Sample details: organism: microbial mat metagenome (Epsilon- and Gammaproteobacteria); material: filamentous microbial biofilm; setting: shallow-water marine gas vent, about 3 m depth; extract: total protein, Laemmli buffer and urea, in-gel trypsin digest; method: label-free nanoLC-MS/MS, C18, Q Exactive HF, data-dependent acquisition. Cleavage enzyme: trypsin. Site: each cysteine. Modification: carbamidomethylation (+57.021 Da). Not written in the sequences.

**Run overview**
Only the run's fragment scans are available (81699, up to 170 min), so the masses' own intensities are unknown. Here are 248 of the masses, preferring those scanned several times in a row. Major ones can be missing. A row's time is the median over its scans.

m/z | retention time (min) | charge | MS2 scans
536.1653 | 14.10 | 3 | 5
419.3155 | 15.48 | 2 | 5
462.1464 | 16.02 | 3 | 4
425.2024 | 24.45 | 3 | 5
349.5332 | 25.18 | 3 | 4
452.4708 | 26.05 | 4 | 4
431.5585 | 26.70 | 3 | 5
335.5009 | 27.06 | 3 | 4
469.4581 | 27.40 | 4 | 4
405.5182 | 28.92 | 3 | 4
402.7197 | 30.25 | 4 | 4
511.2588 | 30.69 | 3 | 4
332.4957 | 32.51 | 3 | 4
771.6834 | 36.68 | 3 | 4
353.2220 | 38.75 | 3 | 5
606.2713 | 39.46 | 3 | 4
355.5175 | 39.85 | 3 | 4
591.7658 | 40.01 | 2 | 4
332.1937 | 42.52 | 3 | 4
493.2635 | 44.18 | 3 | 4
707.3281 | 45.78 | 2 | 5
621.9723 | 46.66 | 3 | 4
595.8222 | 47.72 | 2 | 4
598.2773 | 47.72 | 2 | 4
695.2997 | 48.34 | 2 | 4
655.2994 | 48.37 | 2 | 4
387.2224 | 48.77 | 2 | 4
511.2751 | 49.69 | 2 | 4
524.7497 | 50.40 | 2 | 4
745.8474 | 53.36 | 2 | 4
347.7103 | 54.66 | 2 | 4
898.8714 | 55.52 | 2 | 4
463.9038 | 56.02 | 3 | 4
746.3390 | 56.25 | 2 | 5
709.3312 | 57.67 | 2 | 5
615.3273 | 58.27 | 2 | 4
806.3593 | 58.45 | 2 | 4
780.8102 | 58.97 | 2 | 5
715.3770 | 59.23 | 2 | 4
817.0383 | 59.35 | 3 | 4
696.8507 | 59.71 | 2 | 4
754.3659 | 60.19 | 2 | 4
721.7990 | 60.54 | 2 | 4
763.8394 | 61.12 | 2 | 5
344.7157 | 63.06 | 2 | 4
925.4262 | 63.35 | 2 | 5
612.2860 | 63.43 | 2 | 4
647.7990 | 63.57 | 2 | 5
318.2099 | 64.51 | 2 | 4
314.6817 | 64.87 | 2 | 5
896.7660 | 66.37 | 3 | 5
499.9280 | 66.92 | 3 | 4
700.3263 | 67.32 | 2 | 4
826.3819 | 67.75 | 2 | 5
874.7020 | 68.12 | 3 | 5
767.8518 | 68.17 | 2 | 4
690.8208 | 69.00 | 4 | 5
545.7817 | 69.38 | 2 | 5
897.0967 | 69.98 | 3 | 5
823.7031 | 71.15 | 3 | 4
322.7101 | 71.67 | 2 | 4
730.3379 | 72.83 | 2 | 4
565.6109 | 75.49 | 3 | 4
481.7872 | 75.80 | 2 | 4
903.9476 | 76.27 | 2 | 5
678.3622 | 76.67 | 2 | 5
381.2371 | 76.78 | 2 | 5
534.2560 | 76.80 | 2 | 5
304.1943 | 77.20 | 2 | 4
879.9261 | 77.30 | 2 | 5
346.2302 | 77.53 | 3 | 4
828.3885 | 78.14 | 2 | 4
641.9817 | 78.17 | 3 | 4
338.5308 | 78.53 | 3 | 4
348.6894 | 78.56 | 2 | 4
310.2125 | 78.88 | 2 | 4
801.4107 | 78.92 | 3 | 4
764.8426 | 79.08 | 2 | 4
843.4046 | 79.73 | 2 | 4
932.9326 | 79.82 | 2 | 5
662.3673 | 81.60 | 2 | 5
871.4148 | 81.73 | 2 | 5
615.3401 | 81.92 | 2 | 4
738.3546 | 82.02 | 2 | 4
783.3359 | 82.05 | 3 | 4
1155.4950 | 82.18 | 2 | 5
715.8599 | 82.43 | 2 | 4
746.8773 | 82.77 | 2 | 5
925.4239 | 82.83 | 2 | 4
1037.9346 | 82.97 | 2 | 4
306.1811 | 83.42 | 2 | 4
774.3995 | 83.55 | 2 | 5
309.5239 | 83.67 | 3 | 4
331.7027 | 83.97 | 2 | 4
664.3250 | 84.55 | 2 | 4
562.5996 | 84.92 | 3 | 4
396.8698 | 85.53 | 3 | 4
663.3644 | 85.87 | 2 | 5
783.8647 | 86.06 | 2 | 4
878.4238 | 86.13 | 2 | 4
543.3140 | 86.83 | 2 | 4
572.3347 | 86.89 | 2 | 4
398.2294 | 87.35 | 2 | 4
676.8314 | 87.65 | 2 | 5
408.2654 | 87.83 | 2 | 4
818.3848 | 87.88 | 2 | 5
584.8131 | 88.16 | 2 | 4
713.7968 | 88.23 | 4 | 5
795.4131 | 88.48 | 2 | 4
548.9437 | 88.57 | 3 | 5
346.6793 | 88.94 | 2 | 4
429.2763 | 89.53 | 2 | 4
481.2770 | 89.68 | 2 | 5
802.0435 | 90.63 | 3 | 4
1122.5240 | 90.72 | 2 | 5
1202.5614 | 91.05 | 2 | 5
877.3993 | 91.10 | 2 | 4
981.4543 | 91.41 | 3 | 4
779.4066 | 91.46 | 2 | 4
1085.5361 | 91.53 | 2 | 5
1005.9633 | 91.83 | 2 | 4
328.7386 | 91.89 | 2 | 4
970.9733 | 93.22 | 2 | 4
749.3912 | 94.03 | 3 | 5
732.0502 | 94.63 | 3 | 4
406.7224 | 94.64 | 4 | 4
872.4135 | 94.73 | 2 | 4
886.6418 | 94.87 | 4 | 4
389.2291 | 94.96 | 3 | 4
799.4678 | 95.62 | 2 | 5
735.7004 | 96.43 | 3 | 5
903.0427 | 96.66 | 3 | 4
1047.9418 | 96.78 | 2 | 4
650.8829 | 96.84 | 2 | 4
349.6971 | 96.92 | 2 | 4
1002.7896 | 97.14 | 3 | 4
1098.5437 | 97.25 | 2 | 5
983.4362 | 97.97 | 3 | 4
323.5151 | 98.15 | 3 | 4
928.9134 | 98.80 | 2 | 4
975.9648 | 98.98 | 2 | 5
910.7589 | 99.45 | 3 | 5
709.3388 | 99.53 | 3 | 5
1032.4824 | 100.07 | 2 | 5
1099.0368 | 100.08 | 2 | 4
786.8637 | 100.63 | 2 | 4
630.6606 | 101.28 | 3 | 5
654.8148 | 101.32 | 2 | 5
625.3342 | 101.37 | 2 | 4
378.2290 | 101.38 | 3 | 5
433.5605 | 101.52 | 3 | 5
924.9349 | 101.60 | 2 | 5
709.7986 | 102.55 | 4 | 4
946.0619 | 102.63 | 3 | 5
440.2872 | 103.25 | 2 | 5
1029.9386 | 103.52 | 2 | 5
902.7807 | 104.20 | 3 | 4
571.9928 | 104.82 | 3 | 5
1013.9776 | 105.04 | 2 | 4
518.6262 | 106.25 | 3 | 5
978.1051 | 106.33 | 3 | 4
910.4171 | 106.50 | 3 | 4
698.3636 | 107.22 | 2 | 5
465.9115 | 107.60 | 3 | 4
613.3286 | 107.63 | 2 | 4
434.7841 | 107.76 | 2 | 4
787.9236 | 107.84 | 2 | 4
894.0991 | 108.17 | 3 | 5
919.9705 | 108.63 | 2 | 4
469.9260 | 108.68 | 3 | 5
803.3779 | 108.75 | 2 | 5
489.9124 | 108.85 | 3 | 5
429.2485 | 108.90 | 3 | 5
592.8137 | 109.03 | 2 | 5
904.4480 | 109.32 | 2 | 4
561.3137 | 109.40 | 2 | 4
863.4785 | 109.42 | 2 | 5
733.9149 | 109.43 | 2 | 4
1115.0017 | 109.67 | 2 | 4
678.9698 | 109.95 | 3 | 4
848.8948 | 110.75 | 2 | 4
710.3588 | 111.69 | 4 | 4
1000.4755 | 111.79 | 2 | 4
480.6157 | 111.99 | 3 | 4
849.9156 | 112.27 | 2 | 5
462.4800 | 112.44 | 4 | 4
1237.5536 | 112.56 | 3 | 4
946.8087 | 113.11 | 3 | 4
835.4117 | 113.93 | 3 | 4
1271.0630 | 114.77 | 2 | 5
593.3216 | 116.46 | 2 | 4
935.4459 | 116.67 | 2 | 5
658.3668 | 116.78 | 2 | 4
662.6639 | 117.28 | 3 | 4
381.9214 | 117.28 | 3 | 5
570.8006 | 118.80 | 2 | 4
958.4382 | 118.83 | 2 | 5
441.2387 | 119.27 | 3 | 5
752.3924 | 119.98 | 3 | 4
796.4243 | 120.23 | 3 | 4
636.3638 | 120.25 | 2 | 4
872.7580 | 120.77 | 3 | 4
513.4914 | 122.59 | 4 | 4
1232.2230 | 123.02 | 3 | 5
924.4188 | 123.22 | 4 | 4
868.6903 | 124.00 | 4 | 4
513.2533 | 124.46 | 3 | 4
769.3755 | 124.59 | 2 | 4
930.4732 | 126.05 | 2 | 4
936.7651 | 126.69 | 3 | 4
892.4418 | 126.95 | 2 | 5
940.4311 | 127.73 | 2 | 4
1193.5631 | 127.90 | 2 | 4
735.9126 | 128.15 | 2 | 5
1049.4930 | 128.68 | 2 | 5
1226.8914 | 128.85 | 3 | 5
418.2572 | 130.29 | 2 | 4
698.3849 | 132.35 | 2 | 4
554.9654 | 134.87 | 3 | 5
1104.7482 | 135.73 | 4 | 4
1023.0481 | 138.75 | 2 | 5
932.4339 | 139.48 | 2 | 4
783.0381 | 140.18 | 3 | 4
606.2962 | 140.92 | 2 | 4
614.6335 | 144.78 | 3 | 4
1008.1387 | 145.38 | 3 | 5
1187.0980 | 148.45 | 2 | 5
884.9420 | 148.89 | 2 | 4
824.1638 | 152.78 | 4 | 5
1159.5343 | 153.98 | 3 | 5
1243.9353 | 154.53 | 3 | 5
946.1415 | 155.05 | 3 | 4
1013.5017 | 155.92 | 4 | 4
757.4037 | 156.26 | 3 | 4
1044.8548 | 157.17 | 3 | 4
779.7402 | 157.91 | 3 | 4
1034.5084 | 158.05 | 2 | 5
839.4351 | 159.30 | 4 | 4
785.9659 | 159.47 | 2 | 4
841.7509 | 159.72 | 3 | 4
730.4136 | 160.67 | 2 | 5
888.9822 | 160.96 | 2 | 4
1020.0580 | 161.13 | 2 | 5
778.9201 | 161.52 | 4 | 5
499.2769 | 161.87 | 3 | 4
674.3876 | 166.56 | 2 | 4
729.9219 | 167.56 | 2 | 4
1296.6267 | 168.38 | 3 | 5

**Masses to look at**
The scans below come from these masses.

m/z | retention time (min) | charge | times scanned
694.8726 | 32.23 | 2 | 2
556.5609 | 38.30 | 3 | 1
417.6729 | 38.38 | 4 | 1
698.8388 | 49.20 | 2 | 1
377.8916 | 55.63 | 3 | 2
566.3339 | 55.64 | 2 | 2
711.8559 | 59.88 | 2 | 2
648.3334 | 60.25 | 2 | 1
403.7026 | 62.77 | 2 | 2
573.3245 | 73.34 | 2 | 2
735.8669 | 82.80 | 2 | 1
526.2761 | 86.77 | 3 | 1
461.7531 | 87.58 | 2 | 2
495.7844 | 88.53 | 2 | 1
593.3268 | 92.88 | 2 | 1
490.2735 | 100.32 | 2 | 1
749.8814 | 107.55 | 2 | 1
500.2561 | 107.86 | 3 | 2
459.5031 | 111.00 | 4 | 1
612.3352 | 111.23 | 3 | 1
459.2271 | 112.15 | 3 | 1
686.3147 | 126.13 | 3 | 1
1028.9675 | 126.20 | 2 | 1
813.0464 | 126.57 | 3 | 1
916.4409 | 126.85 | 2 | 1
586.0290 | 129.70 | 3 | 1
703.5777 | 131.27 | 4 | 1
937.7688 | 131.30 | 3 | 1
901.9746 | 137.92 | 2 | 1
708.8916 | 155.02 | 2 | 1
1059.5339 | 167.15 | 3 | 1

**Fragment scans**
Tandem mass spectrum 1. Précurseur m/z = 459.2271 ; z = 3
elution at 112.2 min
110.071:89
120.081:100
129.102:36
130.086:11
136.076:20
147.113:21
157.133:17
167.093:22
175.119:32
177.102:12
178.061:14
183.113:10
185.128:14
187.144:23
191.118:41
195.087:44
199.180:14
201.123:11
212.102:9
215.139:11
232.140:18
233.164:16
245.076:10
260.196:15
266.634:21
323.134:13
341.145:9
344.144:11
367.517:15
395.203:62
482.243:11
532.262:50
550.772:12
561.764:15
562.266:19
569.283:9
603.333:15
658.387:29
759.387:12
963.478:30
Rank 1: AFGHGFNIHYGR
How sure: very high, 99%
Assignments:
- F immonium, 120.081
- H immonium, 110.071
- y(3), 395.203
- y(4), 532.262
- internal GH, 195.087
- a(2), 191.118
- y(1), 175.119
- y(8), 963.478
- internal GH-CO, 167.093
- y(4) 2+, 266.634
- Y immonium, 136.076
- y(2), 232.140
- y(9) 3+, 367.517
- y(9) 2+, 550.772
- y(6), 759.387
- y(8) 2+, 482.243

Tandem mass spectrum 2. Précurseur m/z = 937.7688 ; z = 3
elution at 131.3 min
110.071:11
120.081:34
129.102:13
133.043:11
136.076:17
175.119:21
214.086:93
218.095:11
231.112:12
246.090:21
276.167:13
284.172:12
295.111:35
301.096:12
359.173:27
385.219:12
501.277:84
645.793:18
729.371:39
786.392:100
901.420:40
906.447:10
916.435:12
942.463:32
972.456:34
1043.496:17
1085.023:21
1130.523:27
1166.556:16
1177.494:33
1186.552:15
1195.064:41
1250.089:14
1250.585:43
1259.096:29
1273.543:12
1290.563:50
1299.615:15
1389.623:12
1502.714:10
Rank 1: unknown

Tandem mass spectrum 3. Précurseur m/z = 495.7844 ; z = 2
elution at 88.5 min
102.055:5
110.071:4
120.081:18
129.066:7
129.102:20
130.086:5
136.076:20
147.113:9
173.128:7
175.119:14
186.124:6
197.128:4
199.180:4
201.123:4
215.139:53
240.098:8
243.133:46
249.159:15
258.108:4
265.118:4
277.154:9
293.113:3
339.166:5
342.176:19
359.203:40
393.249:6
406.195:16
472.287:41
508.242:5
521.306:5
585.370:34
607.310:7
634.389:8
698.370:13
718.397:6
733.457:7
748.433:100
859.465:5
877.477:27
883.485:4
Rank 1: LEYIIPSR
How sure: low, 50%
Alternatives: LEYLIPSR [low, 50%]
Mass alone cannot separate the I and L versions.
Assignments for the leading candidate:
- y(6), 748.433
- a(2), 215.139
- b(2), 243.133
- y(4), 472.287
- y(3), 359.203
- y(5), 585.370
- y(7), 877.477
- Y immonium, 136.076
- y(3)-NH3, 342.176
- b(3), 406.195
- internal YI-CO, 249.159
- y(1), 175.119
- internal YI, 277.154
- y(7)-H2O, 859.465
- E immonium, 102.055
- internal EY-CO, 265.118
- internal EY, 293.113

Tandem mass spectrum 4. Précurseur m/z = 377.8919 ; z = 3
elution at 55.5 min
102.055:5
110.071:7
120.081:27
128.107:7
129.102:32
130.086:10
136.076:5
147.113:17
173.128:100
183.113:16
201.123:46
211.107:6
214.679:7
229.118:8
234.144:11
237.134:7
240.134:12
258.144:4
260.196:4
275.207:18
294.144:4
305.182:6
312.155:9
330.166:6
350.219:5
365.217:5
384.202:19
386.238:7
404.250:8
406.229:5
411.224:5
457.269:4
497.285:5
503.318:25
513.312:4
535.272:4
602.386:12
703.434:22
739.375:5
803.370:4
Rank 1: TVEVTVVEKK
How sure: very high, 99%
Assignments:
- a(2), 173.128
- b(2), 201.123
- y(1)-H2O, 129.102
- y(4), 503.318
- y(6), 703.434
- y(2), 275.207
- y(1), 147.113
- b(2)-H2O, 183.113
- y(5), 602.386
- internal EK-H2O, 240.134
- y(1)-NH3, 130.086
- b(3)-H2O, 312.155
- internal VE, 229.118
- y(3), 404.250
- y(3)-H2O, 386.238
- b(3), 330.166
- internal VE-H2O, 211.107
- E immonium, 102.055
- b(4)-H2O, 411.224
- y(8)-H2O 2+, 457.269
- internal EK, 258.144

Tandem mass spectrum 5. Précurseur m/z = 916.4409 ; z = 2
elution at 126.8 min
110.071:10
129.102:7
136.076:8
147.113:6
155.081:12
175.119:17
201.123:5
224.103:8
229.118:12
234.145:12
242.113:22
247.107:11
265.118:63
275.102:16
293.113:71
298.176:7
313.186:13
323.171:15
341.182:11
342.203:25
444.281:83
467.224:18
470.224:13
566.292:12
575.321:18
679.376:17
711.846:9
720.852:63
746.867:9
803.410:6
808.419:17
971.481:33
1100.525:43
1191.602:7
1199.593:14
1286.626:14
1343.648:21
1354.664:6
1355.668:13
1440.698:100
Rank 1: EYVPGSVEYELVYER
How sure: very high, 99%
Assignments:
- y(12), 1440.698
- b(2), 293.113
- a(2), 265.118
- y(12) 2+, 720.852
- y(8), 1100.525
- y(7), 971.481
- internal ELV, 342.203
- internal PGS, 242.113
- y(11), 1343.648
- y(3), 467.224
- y(5), 679.376
- y(1), 175.119
- y(6), 808.419
- b(2)-H2O, 275.102
- y(10), 1286.626
- y(9), 1199.593
- internal PGSVE, 470.224
- internal PG, 155.081
- y(4), 566.292
- internal VE, 229.118
- internal VPGS, 341.182
- y(12)-H2O 2+, 711.846
- Y immonium, 136.076
- internal PGS-H2O, 224.103
- internal VE-CO, 201.123

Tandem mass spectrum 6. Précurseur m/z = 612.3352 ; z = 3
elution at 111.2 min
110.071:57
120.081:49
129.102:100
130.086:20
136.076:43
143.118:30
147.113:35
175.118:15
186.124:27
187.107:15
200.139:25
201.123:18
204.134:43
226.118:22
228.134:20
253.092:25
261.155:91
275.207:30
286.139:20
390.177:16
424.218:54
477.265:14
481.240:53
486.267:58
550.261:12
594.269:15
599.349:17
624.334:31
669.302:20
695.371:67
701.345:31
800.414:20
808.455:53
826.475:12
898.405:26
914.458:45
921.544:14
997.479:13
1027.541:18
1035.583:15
Rank 1: GKDVETAVNILAFSDKK
How sure: very high, 99%
Assignments:
- y(1)-H2O, 129.102
- y(6), 695.371
- y(7), 808.455
- F immonium, 120.081
- b(9), 914.458
- y(1), 147.113
- y(5), 624.334
- b(7), 701.345
- y(2), 275.207
- b(2), 186.124
- y(1)-NH3, 130.086
- b(8), 800.414
- b(10), 1027.541
- y(9), 1035.583
- y(3)-NH3 2+, 187.107
- y(4), 477.265
- y(8), 921.544

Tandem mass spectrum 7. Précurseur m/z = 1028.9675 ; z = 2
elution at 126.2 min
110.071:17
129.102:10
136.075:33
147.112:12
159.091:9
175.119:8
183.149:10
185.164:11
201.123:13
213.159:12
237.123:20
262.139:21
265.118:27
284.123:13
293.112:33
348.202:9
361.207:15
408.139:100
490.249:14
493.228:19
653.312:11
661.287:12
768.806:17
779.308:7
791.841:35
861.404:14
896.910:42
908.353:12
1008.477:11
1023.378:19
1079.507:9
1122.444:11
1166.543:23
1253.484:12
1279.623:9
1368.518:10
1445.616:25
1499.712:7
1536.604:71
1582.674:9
Rank 1: TYPLHGDEFASWYEVDK
How sure: very high, 99%
Assignments:
- y(15) 2+, 896.910
- y(13) 2+, 791.841
- Y immonium, 136.075
- b(2), 265.118
- y(12), 1445.616
- y(2), 262.139
- a(2), 237.123
- H immonium, 110.071
- y(3), 361.207
- y(4), 490.249
- y(1), 147.112
- y(5), 653.312
- y(1)-H2O, 129.102
- y(13), 1582.674
- internal PLH, 348.202
- W immonium, 159.091

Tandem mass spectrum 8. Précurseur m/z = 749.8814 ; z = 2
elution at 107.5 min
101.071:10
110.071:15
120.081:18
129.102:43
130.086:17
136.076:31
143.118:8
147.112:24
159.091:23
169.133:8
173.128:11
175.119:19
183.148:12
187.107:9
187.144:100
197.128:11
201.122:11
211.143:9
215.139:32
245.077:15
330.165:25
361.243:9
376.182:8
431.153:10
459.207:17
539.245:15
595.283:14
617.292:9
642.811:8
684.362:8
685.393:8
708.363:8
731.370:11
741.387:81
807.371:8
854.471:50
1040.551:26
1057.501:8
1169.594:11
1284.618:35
Rank 1: TLDEWLGGHETLK
How sure: very high, 99%
Assignments:
- a(2), 187.144
- y(7), 741.387
- y(8), 854.471
- y(1)-H2O, 129.102
- y(11), 1284.618
- b(2), 215.139
- y(9), 1040.551
- b(3), 330.165
- y(1), 147.112
- W immonium, 159.091
- b(4), 459.207
- y(1)-NH3, 130.086
- internal DE, 245.077
- H immonium, 110.071
- b(2)-H2O, 197.128
- y(10), 1169.594
- internal DEW, 431.153
- y(3), 361.243
- y(6), 684.362
- y(11) 2+, 642.811

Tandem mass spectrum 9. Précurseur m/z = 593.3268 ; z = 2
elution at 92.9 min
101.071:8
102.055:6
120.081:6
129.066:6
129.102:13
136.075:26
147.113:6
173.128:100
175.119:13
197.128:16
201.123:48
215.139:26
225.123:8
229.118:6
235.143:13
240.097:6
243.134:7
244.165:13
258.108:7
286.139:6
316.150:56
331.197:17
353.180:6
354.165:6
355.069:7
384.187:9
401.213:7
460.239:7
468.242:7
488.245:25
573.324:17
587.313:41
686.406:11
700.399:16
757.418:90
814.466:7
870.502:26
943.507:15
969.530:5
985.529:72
Rank 1: TVDIGIVSPER
How sure: very high, 99%
Assignments:
- a(2), 173.128
- y(7), 757.418
- y(9), 985.529
- b(3), 316.150
- b(2), 201.123
- y(5), 587.313
- y(8), 870.502
- y(4), 488.245
- y(6), 700.399
- y(1), 175.119
- y(3)-NH3, 384.187
- y(3), 401.213
- b(5)-H2O, 468.242
- E immonium, 102.055
- internal DI, 229.118
- internal DIG, 286.139

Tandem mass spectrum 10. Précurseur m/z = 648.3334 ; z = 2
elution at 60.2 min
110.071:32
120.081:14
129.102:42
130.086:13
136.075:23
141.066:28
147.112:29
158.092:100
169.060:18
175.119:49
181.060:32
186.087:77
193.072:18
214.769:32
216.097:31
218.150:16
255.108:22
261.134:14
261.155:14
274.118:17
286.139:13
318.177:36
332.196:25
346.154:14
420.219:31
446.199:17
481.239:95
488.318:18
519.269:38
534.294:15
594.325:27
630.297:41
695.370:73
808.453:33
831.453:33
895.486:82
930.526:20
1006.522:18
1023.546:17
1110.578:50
Rank 1: NASQSITIYGNK
How sure: very high, 99%
Assignments:
- a(2), 158.092
- y(4), 481.239
- y(8), 895.486
- b(2), 186.087
- y(6), 695.370
- y(10), 1110.578
- y(1)-H2O, 129.102
- y(3), 318.177
- y(7), 808.453
- internal SQ, 216.097
- y(1), 147.112
- y(5), 594.325
- Y immonium, 136.075
- b(3)-H2O, 255.108
- y(9)-NH3, 1006.522
- b(2)-NH3, 169.060
- y(9), 1023.546
- y(2), 261.155
- y(1)-NH3, 130.086

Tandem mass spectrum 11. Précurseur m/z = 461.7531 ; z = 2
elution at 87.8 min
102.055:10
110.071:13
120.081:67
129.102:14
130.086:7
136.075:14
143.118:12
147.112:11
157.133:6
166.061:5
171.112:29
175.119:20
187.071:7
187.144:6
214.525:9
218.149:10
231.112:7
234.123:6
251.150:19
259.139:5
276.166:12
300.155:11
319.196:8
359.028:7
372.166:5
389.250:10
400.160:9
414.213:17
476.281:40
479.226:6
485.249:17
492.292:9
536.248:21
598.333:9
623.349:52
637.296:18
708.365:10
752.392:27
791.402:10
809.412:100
Rank 1: LGEFSLTR
How sure: very high, 99%
Assignments:
- y(7), 809.412
- F immonium, 120.081
- y(5), 623.349
- y(4), 476.281
- b(2), 171.112
- y(6), 752.392
- y(1), 175.119
- y(2), 276.166
- a(2), 143.118
- b(3), 300.155
- E immonium, 102.055
- y(3), 389.250
- y(7)-H2O, 791.402
- internal GE, 187.071
- y(2)-NH3, 259.139

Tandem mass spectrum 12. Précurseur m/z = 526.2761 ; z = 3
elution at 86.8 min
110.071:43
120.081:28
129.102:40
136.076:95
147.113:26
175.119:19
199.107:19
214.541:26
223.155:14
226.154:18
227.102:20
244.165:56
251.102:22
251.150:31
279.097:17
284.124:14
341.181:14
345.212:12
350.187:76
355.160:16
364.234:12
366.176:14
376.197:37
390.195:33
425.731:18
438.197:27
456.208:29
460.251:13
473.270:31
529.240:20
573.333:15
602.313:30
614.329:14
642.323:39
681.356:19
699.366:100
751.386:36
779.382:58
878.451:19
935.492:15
Rank 1: YDLHLHVPEGATPK
How sure: very high, 99%
Assignments:
- y(7), 699.366
- Y immonium, 136.076
- y(7) 2+, 350.187
- b(6), 779.382
- y(2), 244.165
- H immonium, 110.071
- y(1)-H2O, 129.102
- b(5), 642.323
- a(6), 751.386
- b(6) 2+, 390.195
- y(5), 473.270
- internal LH, 251.150
- y(6), 602.313
- internal PEGAT, 456.208
- y(1), 147.113
- a(2), 251.102
- b(4), 529.240
- internal PE, 227.102
- y(7)-H2O, 681.356
- internal TP, 199.107
- b(7), 878.451
- y(2)-H2O, 226.154
- b(2), 279.097
- internal PEGA, 355.160
- y(9), 935.492
- internal DLH, 366.176
- internal PEG, 284.124
- y(7)-H2O 2+, 341.181
- a(5), 614.329
- internal LH-CO, 223.155
- internal LHL, 364.234
- y(3), 345.212

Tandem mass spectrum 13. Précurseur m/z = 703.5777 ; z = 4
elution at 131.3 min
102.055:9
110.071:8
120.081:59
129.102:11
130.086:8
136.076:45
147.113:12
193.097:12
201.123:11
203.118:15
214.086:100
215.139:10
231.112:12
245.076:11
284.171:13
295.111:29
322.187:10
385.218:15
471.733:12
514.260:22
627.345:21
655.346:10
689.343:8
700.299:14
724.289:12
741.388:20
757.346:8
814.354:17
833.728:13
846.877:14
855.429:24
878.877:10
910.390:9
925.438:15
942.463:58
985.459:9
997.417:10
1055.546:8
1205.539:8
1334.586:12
Rank 1: FM[Oxidation]QGYEDVRD[Methyl]QIDEISNNLETHK
How sure: very low, 30%
Alternatives: FM[Oxidation]QGYED[Methyl]VRDQIDEISNNLETHK [very low, 30%]; FM[Oxidation]QGYEDVR[Methyl]DQIDEISNNLETHK [very low, 15%]; FM[Oxidation]QGYE[Methyl]DVRDQIDEISNNLETHK [very low, 10%]
The fragments leave the site open.
Assignments for the leading candidate:
- F immonium, 120.081
- y(8), 942.463
- Y immonium, 136.076
- b(2), 295.111
- y(7), 855.429
- y(4), 514.260
- y(5), 627.345
- y(6), 741.388
- b(13) 2+, 814.354
- y(8)-NH3, 925.438
- y(3), 385.218
- b(11) 2+, 700.299
- y(2), 284.171
- y(1), 147.113
- b(2)-CH4SO, 231.112
- y(8) 2+, 471.733
- y(1)-H2O, 129.102
- internal IS, 201.123
- internal ED, 245.076
- b(14) 2+, 878.877
- E immonium, 102.055
- H immonium, 110.071
- y(9), 1055.546
- y(1)-NH3, 130.086

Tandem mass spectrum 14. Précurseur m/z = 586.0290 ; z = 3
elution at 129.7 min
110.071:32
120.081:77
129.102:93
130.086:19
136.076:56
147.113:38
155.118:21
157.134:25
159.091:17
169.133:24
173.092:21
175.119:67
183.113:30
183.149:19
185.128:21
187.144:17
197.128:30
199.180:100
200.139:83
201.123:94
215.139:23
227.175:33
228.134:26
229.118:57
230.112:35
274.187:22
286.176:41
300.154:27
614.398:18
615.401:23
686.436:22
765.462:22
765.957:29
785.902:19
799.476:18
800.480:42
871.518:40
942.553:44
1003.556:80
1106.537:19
Rank 1: no confident match

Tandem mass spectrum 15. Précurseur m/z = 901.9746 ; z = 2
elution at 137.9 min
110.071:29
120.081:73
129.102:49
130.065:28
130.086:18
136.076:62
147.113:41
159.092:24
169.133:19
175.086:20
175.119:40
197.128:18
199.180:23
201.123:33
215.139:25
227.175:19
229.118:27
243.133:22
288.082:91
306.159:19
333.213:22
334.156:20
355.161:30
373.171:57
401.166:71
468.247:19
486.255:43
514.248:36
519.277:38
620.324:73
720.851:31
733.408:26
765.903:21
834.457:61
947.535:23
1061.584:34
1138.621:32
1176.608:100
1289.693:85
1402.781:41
Rank 1: GDDILIDNLTITGESVK
How sure: very high, 99%
Assignments:
- y(11), 1176.608
- b(3), 288.082
- y(12), 1289.693
- y(6), 620.324
- b(4), 401.166
- y(8), 834.457
- a(4), 373.171
- y(1)-H2O, 129.102
- a(5), 486.255
- y(1), 147.113
- y(13), 1402.781
- y(5), 519.277
- b(5), 514.248
- y(10), 1061.584
- internal DI-CO, 201.123
- internal DI, 229.118
- y(7), 733.408
- internal LT, 215.139
- internal IL-CO, 199.180
- y(9), 947.535
- y(3), 333.213
- internal IL, 227.175
- internal LT-H2O, 197.128
- y(1)-NH3, 130.086

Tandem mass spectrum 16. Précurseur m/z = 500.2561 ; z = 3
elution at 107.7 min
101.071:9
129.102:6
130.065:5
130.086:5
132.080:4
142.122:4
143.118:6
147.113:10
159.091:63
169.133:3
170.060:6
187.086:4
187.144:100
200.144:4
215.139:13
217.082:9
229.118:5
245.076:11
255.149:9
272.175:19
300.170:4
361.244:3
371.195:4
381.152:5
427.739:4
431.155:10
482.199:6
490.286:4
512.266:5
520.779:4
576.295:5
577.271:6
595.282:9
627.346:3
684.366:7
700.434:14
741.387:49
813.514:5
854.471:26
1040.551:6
Same neutral mass as scan 8, at another charge and at about the same time. Recurring here: that scan's b(2), y(1), y(3), y(6), y(7), y(8) and y(9).
Rank 1: TLDEWLGGHETLK
How sure: very high, 99%
Assignments:
- a(2), 187.144
- W immonium, 159.091
- y(7), 741.387
- y(8), 854.471
- internal WL-CO, 272.175
- b(2), 215.139
- internal DE, 245.076
- y(1), 147.113
- internal DEW, 431.155
- internal DE-CO, 217.082
- y(6), 684.366
- y(1)-H2O, 129.102
- y(9), 1040.551
- y(1)-NH3, 130.086
- y(10)-H2O 2+, 576.295
- internal GGHE, 381.152
- y(9)-NH3 2+, 512.266
- internal LD, 229.118
- y(9) 2+, 520.779
- internal WL, 300.170
- y(7) 2+, 371.195
- y(4), 490.286
- y(8) 2+, 427.739
- y(3), 361.244
- y(5), 627.346

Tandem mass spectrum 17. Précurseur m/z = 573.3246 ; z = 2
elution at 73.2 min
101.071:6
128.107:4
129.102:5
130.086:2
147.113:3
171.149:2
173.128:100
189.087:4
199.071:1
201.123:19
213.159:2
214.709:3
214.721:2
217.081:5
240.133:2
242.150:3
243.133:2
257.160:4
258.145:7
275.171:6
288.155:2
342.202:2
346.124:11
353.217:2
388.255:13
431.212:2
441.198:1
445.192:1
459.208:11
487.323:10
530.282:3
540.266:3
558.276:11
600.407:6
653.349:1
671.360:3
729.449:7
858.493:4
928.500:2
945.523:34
Rank 1: TVSEEIVLQK
How sure: very high, 99%
Assignments:
- a(2), 173.128
- y(8), 945.523
- b(2), 201.123
- y(3), 388.255
- internal SEEI, 459.208
- internal SEE, 346.124
- y(4), 487.323
- y(6), 729.449
- y(2)-NH3, 258.145
- y(5), 600.407
- y(2), 275.171
- Q immonium, 101.071
- y(1)-H2O, 129.102
- internal SE, 217.081
- internal SE-CO, 189.087
- y(2)-H2O, 257.160
- y(7), 858.493
- internal LQ, 242.150
- y(1), 147.113
- internal IV, 213.159
- internal EIV, 342.202
- y(8)-NH3, 928.500
- internal EI, 243.133
- b(3), 288.155
- y(1)-NH3, 130.086
- internal VSEE, 445.192
- internal SE-H2O, 199.071

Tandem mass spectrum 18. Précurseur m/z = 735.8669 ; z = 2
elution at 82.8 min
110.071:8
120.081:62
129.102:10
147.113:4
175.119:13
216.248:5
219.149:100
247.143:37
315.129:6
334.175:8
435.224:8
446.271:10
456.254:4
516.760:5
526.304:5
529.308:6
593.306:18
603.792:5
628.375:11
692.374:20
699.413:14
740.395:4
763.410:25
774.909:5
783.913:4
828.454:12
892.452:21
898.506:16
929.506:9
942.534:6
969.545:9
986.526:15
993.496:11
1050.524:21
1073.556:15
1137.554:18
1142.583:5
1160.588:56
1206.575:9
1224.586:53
Rank 1: FVSSGTEAVM[Oxidation]SAIR
How sure: very high, 99%
Assignments:
- a(2), 219.149
- F immonium, 120.081
- y(12)-CH4SO, 1160.588
- y(12), 1224.586
- b(2), 247.143
- y(7), 763.410
- y(10), 1050.524
- y(8), 892.452
- y(6), 692.374
- y(5), 593.306
- y(11), 1137.554
- y(10)-CH4SO, 986.526
- y(11)-CH4SO, 1073.556
- y(7)-CH4SO, 699.413
- y(1), 175.119
- y(8)-CH4SO, 828.454
- y(6)-CH4SO, 628.375
- y(9), 993.496
- y(4), 446.271
- y(9)-CH4SO, 929.506
- y(12)-H2O, 1206.575
- b(3), 334.175
- y(5)-CH4SO, 529.308
- y(10)-H2O 2+, 516.760
- y(12)-H2O 2+, 603.792

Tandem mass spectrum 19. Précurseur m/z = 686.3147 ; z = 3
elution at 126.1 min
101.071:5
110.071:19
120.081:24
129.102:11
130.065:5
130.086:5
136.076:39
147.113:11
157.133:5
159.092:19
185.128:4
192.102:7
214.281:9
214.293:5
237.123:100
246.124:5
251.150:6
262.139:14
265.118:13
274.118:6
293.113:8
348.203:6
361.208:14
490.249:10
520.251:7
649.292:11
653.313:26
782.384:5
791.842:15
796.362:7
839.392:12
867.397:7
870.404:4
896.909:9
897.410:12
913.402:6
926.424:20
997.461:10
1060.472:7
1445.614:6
Same neutral mass as scan 7, in a different charge state and at about the same time. The peaks in common include that scan's y(1), y(2), y(3), y(4), y(5), y(12), y(13) 2+ and y(15) 2+.
Rank 1: TYPLHGDEFASWYEVDK
How sure: very high, 99%
Assignments:
- a(2), 237.123
- Y immonium, 136.076
- y(5), 653.313
- F immonium, 120.081
- y(7), 926.424
- H immonium, 110.071
- W immonium, 159.092
- y(13) 2+, 791.842
- y(3), 361.208
- y(2), 262.139
- b(2), 265.118
- y(15) 2+ 13C, 897.410
- y(6), 839.392
- internal PLHGDE, 649.292
- y(1)-H2O, 129.102
- y(1), 147.113
- y(8), 997.461
- y(4), 490.249
- y(15) 2+, 896.909
- internal YE, 293.113
- b(9), 1060.472
- internal PLHGD, 520.251
- y(12), 1445.614
- internal SW, 274.118
- internal PLH, 348.203
- internal LH, 251.150
- b(8), 913.402
- y(1)-NH3, 130.086
- internal SW-CO, 246.124

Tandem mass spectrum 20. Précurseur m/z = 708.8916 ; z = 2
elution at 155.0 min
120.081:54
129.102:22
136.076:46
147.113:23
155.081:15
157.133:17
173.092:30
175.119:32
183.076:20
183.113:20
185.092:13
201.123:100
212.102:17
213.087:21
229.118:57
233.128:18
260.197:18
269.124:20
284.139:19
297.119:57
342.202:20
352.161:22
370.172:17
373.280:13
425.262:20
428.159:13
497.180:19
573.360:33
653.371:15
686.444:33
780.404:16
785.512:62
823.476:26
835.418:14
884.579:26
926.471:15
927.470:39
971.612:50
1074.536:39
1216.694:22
Rank 1: EAGGMSVVIAQ[Deamidated]LLK
How sure: very high, 98%
Assignments:
- y(7), 785.512
- b(4)-H2O, 297.119
- y(9), 971.612
- y(6), 686.444
- y(5), 573.360
- a(2), 173.092
- y(8), 884.579
- y(1), 147.113
- y(12), 1216.694
- y(1)-H2O, 129.102
- b(2)-H2O, 183.076
- y(2), 260.197
- b(5)-H2O, 428.159
- y(3), 373.280

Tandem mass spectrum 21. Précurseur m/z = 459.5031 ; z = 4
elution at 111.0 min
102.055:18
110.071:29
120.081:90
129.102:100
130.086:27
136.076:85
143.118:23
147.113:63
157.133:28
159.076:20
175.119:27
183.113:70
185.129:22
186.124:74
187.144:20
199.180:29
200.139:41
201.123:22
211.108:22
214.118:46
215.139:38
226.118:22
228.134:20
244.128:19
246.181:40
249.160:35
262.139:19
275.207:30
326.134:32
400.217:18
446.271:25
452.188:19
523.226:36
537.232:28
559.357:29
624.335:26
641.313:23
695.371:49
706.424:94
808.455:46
Same neutral mass as scan 6, at another charge and at about the same time. The peaks in common include scan 6's b(2), y(1), y(2), y(5), y(6) and y(7).
Rank 1: GKDVETAVNILAFSDKK
How sure: high, 90%
Assignments:
- y(1)-H2O, 129.102
- F immonium, 120.081
- b(2), 186.124
- y(1), 147.113
- y(6), 695.371
- y(7), 808.455
- y(2), 275.207
- y(1)-NH3, 130.086
- y(5), 624.335
- E immonium, 102.055
- b(4), 400.217

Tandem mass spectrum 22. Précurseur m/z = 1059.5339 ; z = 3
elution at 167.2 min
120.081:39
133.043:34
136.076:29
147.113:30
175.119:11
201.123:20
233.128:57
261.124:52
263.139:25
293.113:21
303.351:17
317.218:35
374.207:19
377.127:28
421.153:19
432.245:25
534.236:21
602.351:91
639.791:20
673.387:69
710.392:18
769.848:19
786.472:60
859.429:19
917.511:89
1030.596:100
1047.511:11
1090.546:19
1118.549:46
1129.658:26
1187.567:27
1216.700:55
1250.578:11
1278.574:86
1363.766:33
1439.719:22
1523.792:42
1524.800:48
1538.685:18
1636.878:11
Rank 1: IETRFPDSTACPYLCFSVLMLAGLDGIK at M+2
How sure: very high, 99%
Assignments:
- y(10), 1030.596
- y(6), 602.351
- y(9), 917.511
- b(11), 1278.574
- y(7), 673.387
- y(8), 786.472
- internal PY-CO, 233.128
- y(12), 1216.700
- internal PY, 261.124
- y(14) 13C, 1524.800
- b(10), 1118.549
- y(14), 1523.792
- F immonium, 120.081
- y(3), 317.218
- C(cam) immonium, 133.043
- y(13), 1363.766
- y(1), 147.113
- Y immonium, 136.076
- y(11), 1129.658
- y(4), 432.245
- internal CPYL, 534.236
- b(11) 2+, 639.791
- internal PYL, 374.207
- b(7), 859.429
- a(10), 1090.546
- internal CPY, 421.153
- b(13) 2+, 769.848
- b(13), 1538.685
- b(9), 1047.511
- y(15), 1636.878
- a(11), 1250.578

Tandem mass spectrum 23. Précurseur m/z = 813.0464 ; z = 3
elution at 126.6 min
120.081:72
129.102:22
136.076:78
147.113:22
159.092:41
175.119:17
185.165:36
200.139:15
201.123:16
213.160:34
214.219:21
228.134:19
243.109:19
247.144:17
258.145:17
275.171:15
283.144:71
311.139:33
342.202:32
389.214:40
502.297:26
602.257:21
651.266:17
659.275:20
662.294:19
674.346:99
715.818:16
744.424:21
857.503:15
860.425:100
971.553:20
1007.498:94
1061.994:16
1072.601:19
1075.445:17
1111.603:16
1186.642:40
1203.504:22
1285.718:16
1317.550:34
Rank 1: YFVDHPDSNQNISW[Dioxidation]GDINRK
How sure: very low, 35%
Assignments:
- y(8), 1007.498
- Y immonium, 136.076
- F immonium, 120.081
- a(2), 283.144
- W immonium, 159.092
- b(11), 1317.550
- b(2), 311.139
- y(1)-H2O, 129.102
- b(10), 1203.504
- y(1), 147.113
- b(10) 2+, 602.257
- b(11) 2+, 659.275
- internal NI, 228.134
- b(5), 662.294
- internal NQ, 243.109
- b(9), 1075.445
- internal FV, 247.144
- internal IS, 201.123
- b(12) 2+, 715.818
- internal NI-CO, 200.139

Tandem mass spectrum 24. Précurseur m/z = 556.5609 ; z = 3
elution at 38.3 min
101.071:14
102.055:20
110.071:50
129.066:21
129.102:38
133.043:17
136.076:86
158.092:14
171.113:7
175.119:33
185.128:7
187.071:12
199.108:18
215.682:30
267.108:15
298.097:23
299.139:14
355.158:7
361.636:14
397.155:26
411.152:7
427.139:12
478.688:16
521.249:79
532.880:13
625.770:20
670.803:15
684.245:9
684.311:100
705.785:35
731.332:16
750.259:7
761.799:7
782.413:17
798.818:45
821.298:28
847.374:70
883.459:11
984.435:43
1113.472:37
Rank 1: AGECHEHYYSQMR
How sure: very high, 99%
Assignments:
- y(5), 684.311
- Y immonium, 136.076
- y(4), 521.249
- y(6), 847.374
- H immonium, 110.071
- y(12) 2+, 798.818
- y(7), 984.435
- y(8), 1113.472
- y(10) 2+, 705.785
- y(1), 175.119
- b(7), 821.298
- internal CH, 298.097
- b(2), 129.066
- y(9) 2+, 625.770
- E immonium, 102.055
- C(cam) immonium, 133.043
- internal HE, 267.108
- y(1)-NH3, 158.092
- a(2), 101.071
- y(12) 3+, 532.880
- internal ECH, 427.139
- internal GE, 187.071
- b(6), 684.245
- y(11)-NH3 2+, 761.799
- b(7) 2+, 411.152

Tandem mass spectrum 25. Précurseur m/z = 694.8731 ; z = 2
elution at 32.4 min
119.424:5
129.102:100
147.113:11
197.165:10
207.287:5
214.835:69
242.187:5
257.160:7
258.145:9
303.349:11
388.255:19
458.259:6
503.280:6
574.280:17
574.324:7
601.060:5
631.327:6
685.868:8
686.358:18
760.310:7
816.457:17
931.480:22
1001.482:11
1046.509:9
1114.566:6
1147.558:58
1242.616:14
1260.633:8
Rank 1: KITDDNKADLQK
How sure: very high, 99%
Assignments:
- y(1)-H2O, 129.102
- y(10), 1147.558
- y(8), 931.480
- y(3), 388.255
- precursor-NH3 2+, 686.358
- y(7), 816.457
- y(10) 2+, 574.280
- b(11), 1242.616
- y(1), 147.113
- b(9), 1001.482
- y(9), 1046.509
- y(2)-NH3, 258.145
- y(11), 1260.633
- precursor-H2O 2+, 685.868
- y(2)-H2O, 257.160
- y(5), 574.324
- y(4), 503.280
- b(4), 458.259
- b(10), 1114.566
- b(2), 242.187

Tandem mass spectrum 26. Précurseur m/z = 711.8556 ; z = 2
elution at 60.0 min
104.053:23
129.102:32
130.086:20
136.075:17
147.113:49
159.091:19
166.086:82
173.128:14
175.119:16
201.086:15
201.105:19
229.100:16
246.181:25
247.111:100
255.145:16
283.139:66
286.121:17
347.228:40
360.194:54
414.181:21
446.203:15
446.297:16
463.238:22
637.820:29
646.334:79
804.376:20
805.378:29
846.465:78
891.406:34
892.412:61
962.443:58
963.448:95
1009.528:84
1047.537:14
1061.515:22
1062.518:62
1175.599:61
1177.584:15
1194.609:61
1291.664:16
Rank 1: MPGQYGNTQVTVK
How sure: very high, 99%
Assignments:
- y(9), 1009.528
- y(12) 2+, 646.334
- y(8), 846.465
- internal PGQ, 283.139
- y(11), 1194.609
- y(1), 147.113
- y(3), 347.228
- y(1)-H2O, 129.102
- y(12)-NH3 2+, 637.820
- y(2), 246.181
- M immonium, 104.053
- b(4), 414.181
- y(1)-NH3, 130.086
- a(2), 201.105
- Y immonium, 136.075
- b(3), 286.121
- b(2), 229.100
- y(12), 1291.664
- y(4), 446.297
- internal PGQY, 446.203
- y(11)-NH3, 1177.584

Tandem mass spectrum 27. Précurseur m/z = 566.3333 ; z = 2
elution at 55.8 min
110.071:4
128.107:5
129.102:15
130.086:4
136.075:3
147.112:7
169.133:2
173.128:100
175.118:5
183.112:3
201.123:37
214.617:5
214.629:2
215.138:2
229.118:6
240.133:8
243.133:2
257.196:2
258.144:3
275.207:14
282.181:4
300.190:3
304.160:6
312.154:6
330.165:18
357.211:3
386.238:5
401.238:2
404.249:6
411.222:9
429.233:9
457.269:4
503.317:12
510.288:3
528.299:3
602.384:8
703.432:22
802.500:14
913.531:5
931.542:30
Same neutral mass as scan 4, in a different charge state and at about the same time. Recurring here: scan 4's b(2), b(3), y(1), y(2), y(3), y(4), y(5) and y(6).
Rank 1: TVEVTVVEKK
How sure: very high, 99%
Assignments:
- a(2), 173.128
- b(2), 201.123
- y(8), 931.542
- y(6), 703.432
- b(3), 330.165
- y(1)-H2O, 129.102
- y(7), 802.500
- y(2), 275.207
- y(4), 503.317
- b(4)-H2O, 411.222
- b(4), 429.233
- y(5), 602.384
- internal EK-H2O, 240.133
- y(1), 147.112
- y(3), 404.249
- b(3)-H2O, 312.154
- internal VE, 229.118
- y(3)-H2O, 386.238
- y(8)-H2O, 913.531
- y(8)-H2O 2+, 457.269
- y(1)-NH3, 130.086
- internal VTV-H2O, 282.181
- b(2)-H2O, 183.112
- internal EK, 258.144
- internal VTV, 300.190
- internal VEK, 357.211
- a(4), 401.238
- y(2)-H2O, 257.196

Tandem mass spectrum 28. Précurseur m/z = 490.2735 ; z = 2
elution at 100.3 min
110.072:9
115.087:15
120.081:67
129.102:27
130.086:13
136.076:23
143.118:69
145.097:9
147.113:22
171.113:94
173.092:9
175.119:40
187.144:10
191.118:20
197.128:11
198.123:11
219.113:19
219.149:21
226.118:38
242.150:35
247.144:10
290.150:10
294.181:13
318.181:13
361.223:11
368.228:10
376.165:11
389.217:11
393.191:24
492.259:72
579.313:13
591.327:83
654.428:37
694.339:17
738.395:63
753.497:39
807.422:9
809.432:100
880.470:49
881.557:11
Rank 1: VAAFVVSMR
How sure: very high, 99%
Assignments:
- y(7), 809.432
- b(2), 171.113
- y(5), 591.327
- y(4), 492.259
- a(2), 143.118
- F immonium, 120.081
- y(6), 738.395
- y(8), 880.470
- y(1), 175.119
- b(3), 242.150
- y(3), 393.191
- internal FV-CO, 219.149
- internal AF-CO, 191.118
- internal AF, 219.113
- internal AFV, 318.181
- b(4), 389.217
- y(3)-NH3, 376.165
- a(4), 361.223
- internal AAF, 290.150
- internal FV, 247.144

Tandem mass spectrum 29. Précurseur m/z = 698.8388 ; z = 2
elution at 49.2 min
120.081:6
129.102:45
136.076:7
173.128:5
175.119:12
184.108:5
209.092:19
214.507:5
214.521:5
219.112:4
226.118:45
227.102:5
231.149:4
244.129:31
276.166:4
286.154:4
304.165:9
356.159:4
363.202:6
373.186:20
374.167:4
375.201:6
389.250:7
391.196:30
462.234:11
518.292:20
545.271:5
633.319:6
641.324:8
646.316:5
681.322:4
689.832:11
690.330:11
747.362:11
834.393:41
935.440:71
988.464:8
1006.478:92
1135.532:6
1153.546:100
Rank 1: unassigned

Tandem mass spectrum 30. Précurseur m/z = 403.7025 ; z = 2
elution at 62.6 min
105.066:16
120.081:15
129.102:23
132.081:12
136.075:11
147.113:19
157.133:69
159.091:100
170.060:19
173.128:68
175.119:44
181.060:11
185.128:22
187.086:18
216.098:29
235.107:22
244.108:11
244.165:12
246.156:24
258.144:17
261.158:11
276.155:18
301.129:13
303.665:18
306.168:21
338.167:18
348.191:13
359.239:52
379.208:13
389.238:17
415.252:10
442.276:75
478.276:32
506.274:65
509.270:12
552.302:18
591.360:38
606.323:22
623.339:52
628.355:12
Rank 1: GGWM[Oxidation]IAR
How sure: high, 95%
Assignments:
- W immonium, 159.091
- y(4)-CH4SO, 442.276
- y(4), 506.274
- y(3), 359.239
- y(1), 175.119
- y(2), 246.156
- y(5)-NH3 2+, 338.167
- b(3), 301.129
- y(5)-CH4SO, 628.355

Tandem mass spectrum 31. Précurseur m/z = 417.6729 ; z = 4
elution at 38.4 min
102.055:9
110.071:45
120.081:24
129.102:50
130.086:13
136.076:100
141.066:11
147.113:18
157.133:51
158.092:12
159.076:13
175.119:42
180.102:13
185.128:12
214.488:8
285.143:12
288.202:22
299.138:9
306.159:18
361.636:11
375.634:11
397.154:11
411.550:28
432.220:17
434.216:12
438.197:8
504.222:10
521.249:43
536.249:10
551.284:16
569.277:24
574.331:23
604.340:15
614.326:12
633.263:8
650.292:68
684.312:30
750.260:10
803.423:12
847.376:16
Same neutral mass as scan 24, at another charge and at about the same time. Recurring here: that scan's y(1), y(4), y(5) and y(6).
Rank 1: AGECHEHYYSQMR
How sure: very high, 99%
Assignments:
- Y immonium, 136.076
- H immonium, 110.071
- y(4), 521.249
- y(1), 175.119
- y(5), 684.312
- y(2), 306.159
- y(6), 847.376
- y(1)-NH3, 158.092
- y(3), 434.216
- y(4)-NH3, 504.222
- E immonium, 102.055

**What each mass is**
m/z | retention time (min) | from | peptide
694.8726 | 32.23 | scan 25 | KITDDNKADLQK
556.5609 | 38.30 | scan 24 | AGECHEHYYSQMR
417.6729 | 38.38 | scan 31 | AGECHEHYYSQMR
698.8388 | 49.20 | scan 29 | not assigned
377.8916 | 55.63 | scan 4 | TVEVTVVEKK
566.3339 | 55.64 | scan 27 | TVEVTVVEKK
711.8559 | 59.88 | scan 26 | MPGQYGNTQVTVK
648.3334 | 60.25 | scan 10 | NASQSITIYGNK
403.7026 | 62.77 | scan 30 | GGWM[Oxidation]IAR
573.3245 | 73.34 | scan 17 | TVSEEIVLQK
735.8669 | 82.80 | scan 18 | FVSSGTEAVM[Oxidation]SAIR
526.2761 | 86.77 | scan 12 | YDLHLHVPEGATPK
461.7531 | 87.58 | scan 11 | LGEFSLTR
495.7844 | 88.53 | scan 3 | LEYIIPSR (I or L uncertain)
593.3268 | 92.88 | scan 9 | TVDIGIVSPER
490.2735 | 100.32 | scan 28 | VAAFVVSMR
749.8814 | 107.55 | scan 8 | TLDEWLGGHETLK
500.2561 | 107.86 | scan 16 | TLDEWLGGHETLK
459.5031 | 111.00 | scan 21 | GKDVETAVNILAFSDKK
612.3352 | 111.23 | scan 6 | GKDVETAVNILAFSDKK
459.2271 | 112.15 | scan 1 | AFGHGFNIHYGR
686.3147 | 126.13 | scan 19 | TYPLHGDEFASWYEVDK
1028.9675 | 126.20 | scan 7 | TYPLHGDEFASWYEVDK
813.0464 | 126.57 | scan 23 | YFVDHPDSNQNISW[Dioxidation]GDINRK (only a guess)
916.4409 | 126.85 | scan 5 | EYVPGSVEYELVYER
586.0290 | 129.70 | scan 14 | not assigned
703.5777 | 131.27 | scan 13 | FM[Oxidation]QGYEDVRD[Methyl]QIDEISNNLETHK (site uncertain)
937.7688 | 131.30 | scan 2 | not assigned
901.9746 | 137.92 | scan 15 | GDDILIDNLTITGESVK
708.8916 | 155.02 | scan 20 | EAGGMSVVIAQ[Deamidated]LLK
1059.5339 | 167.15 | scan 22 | IETRFPDSTACPYLCFSVLMLAGLDGIK at M+2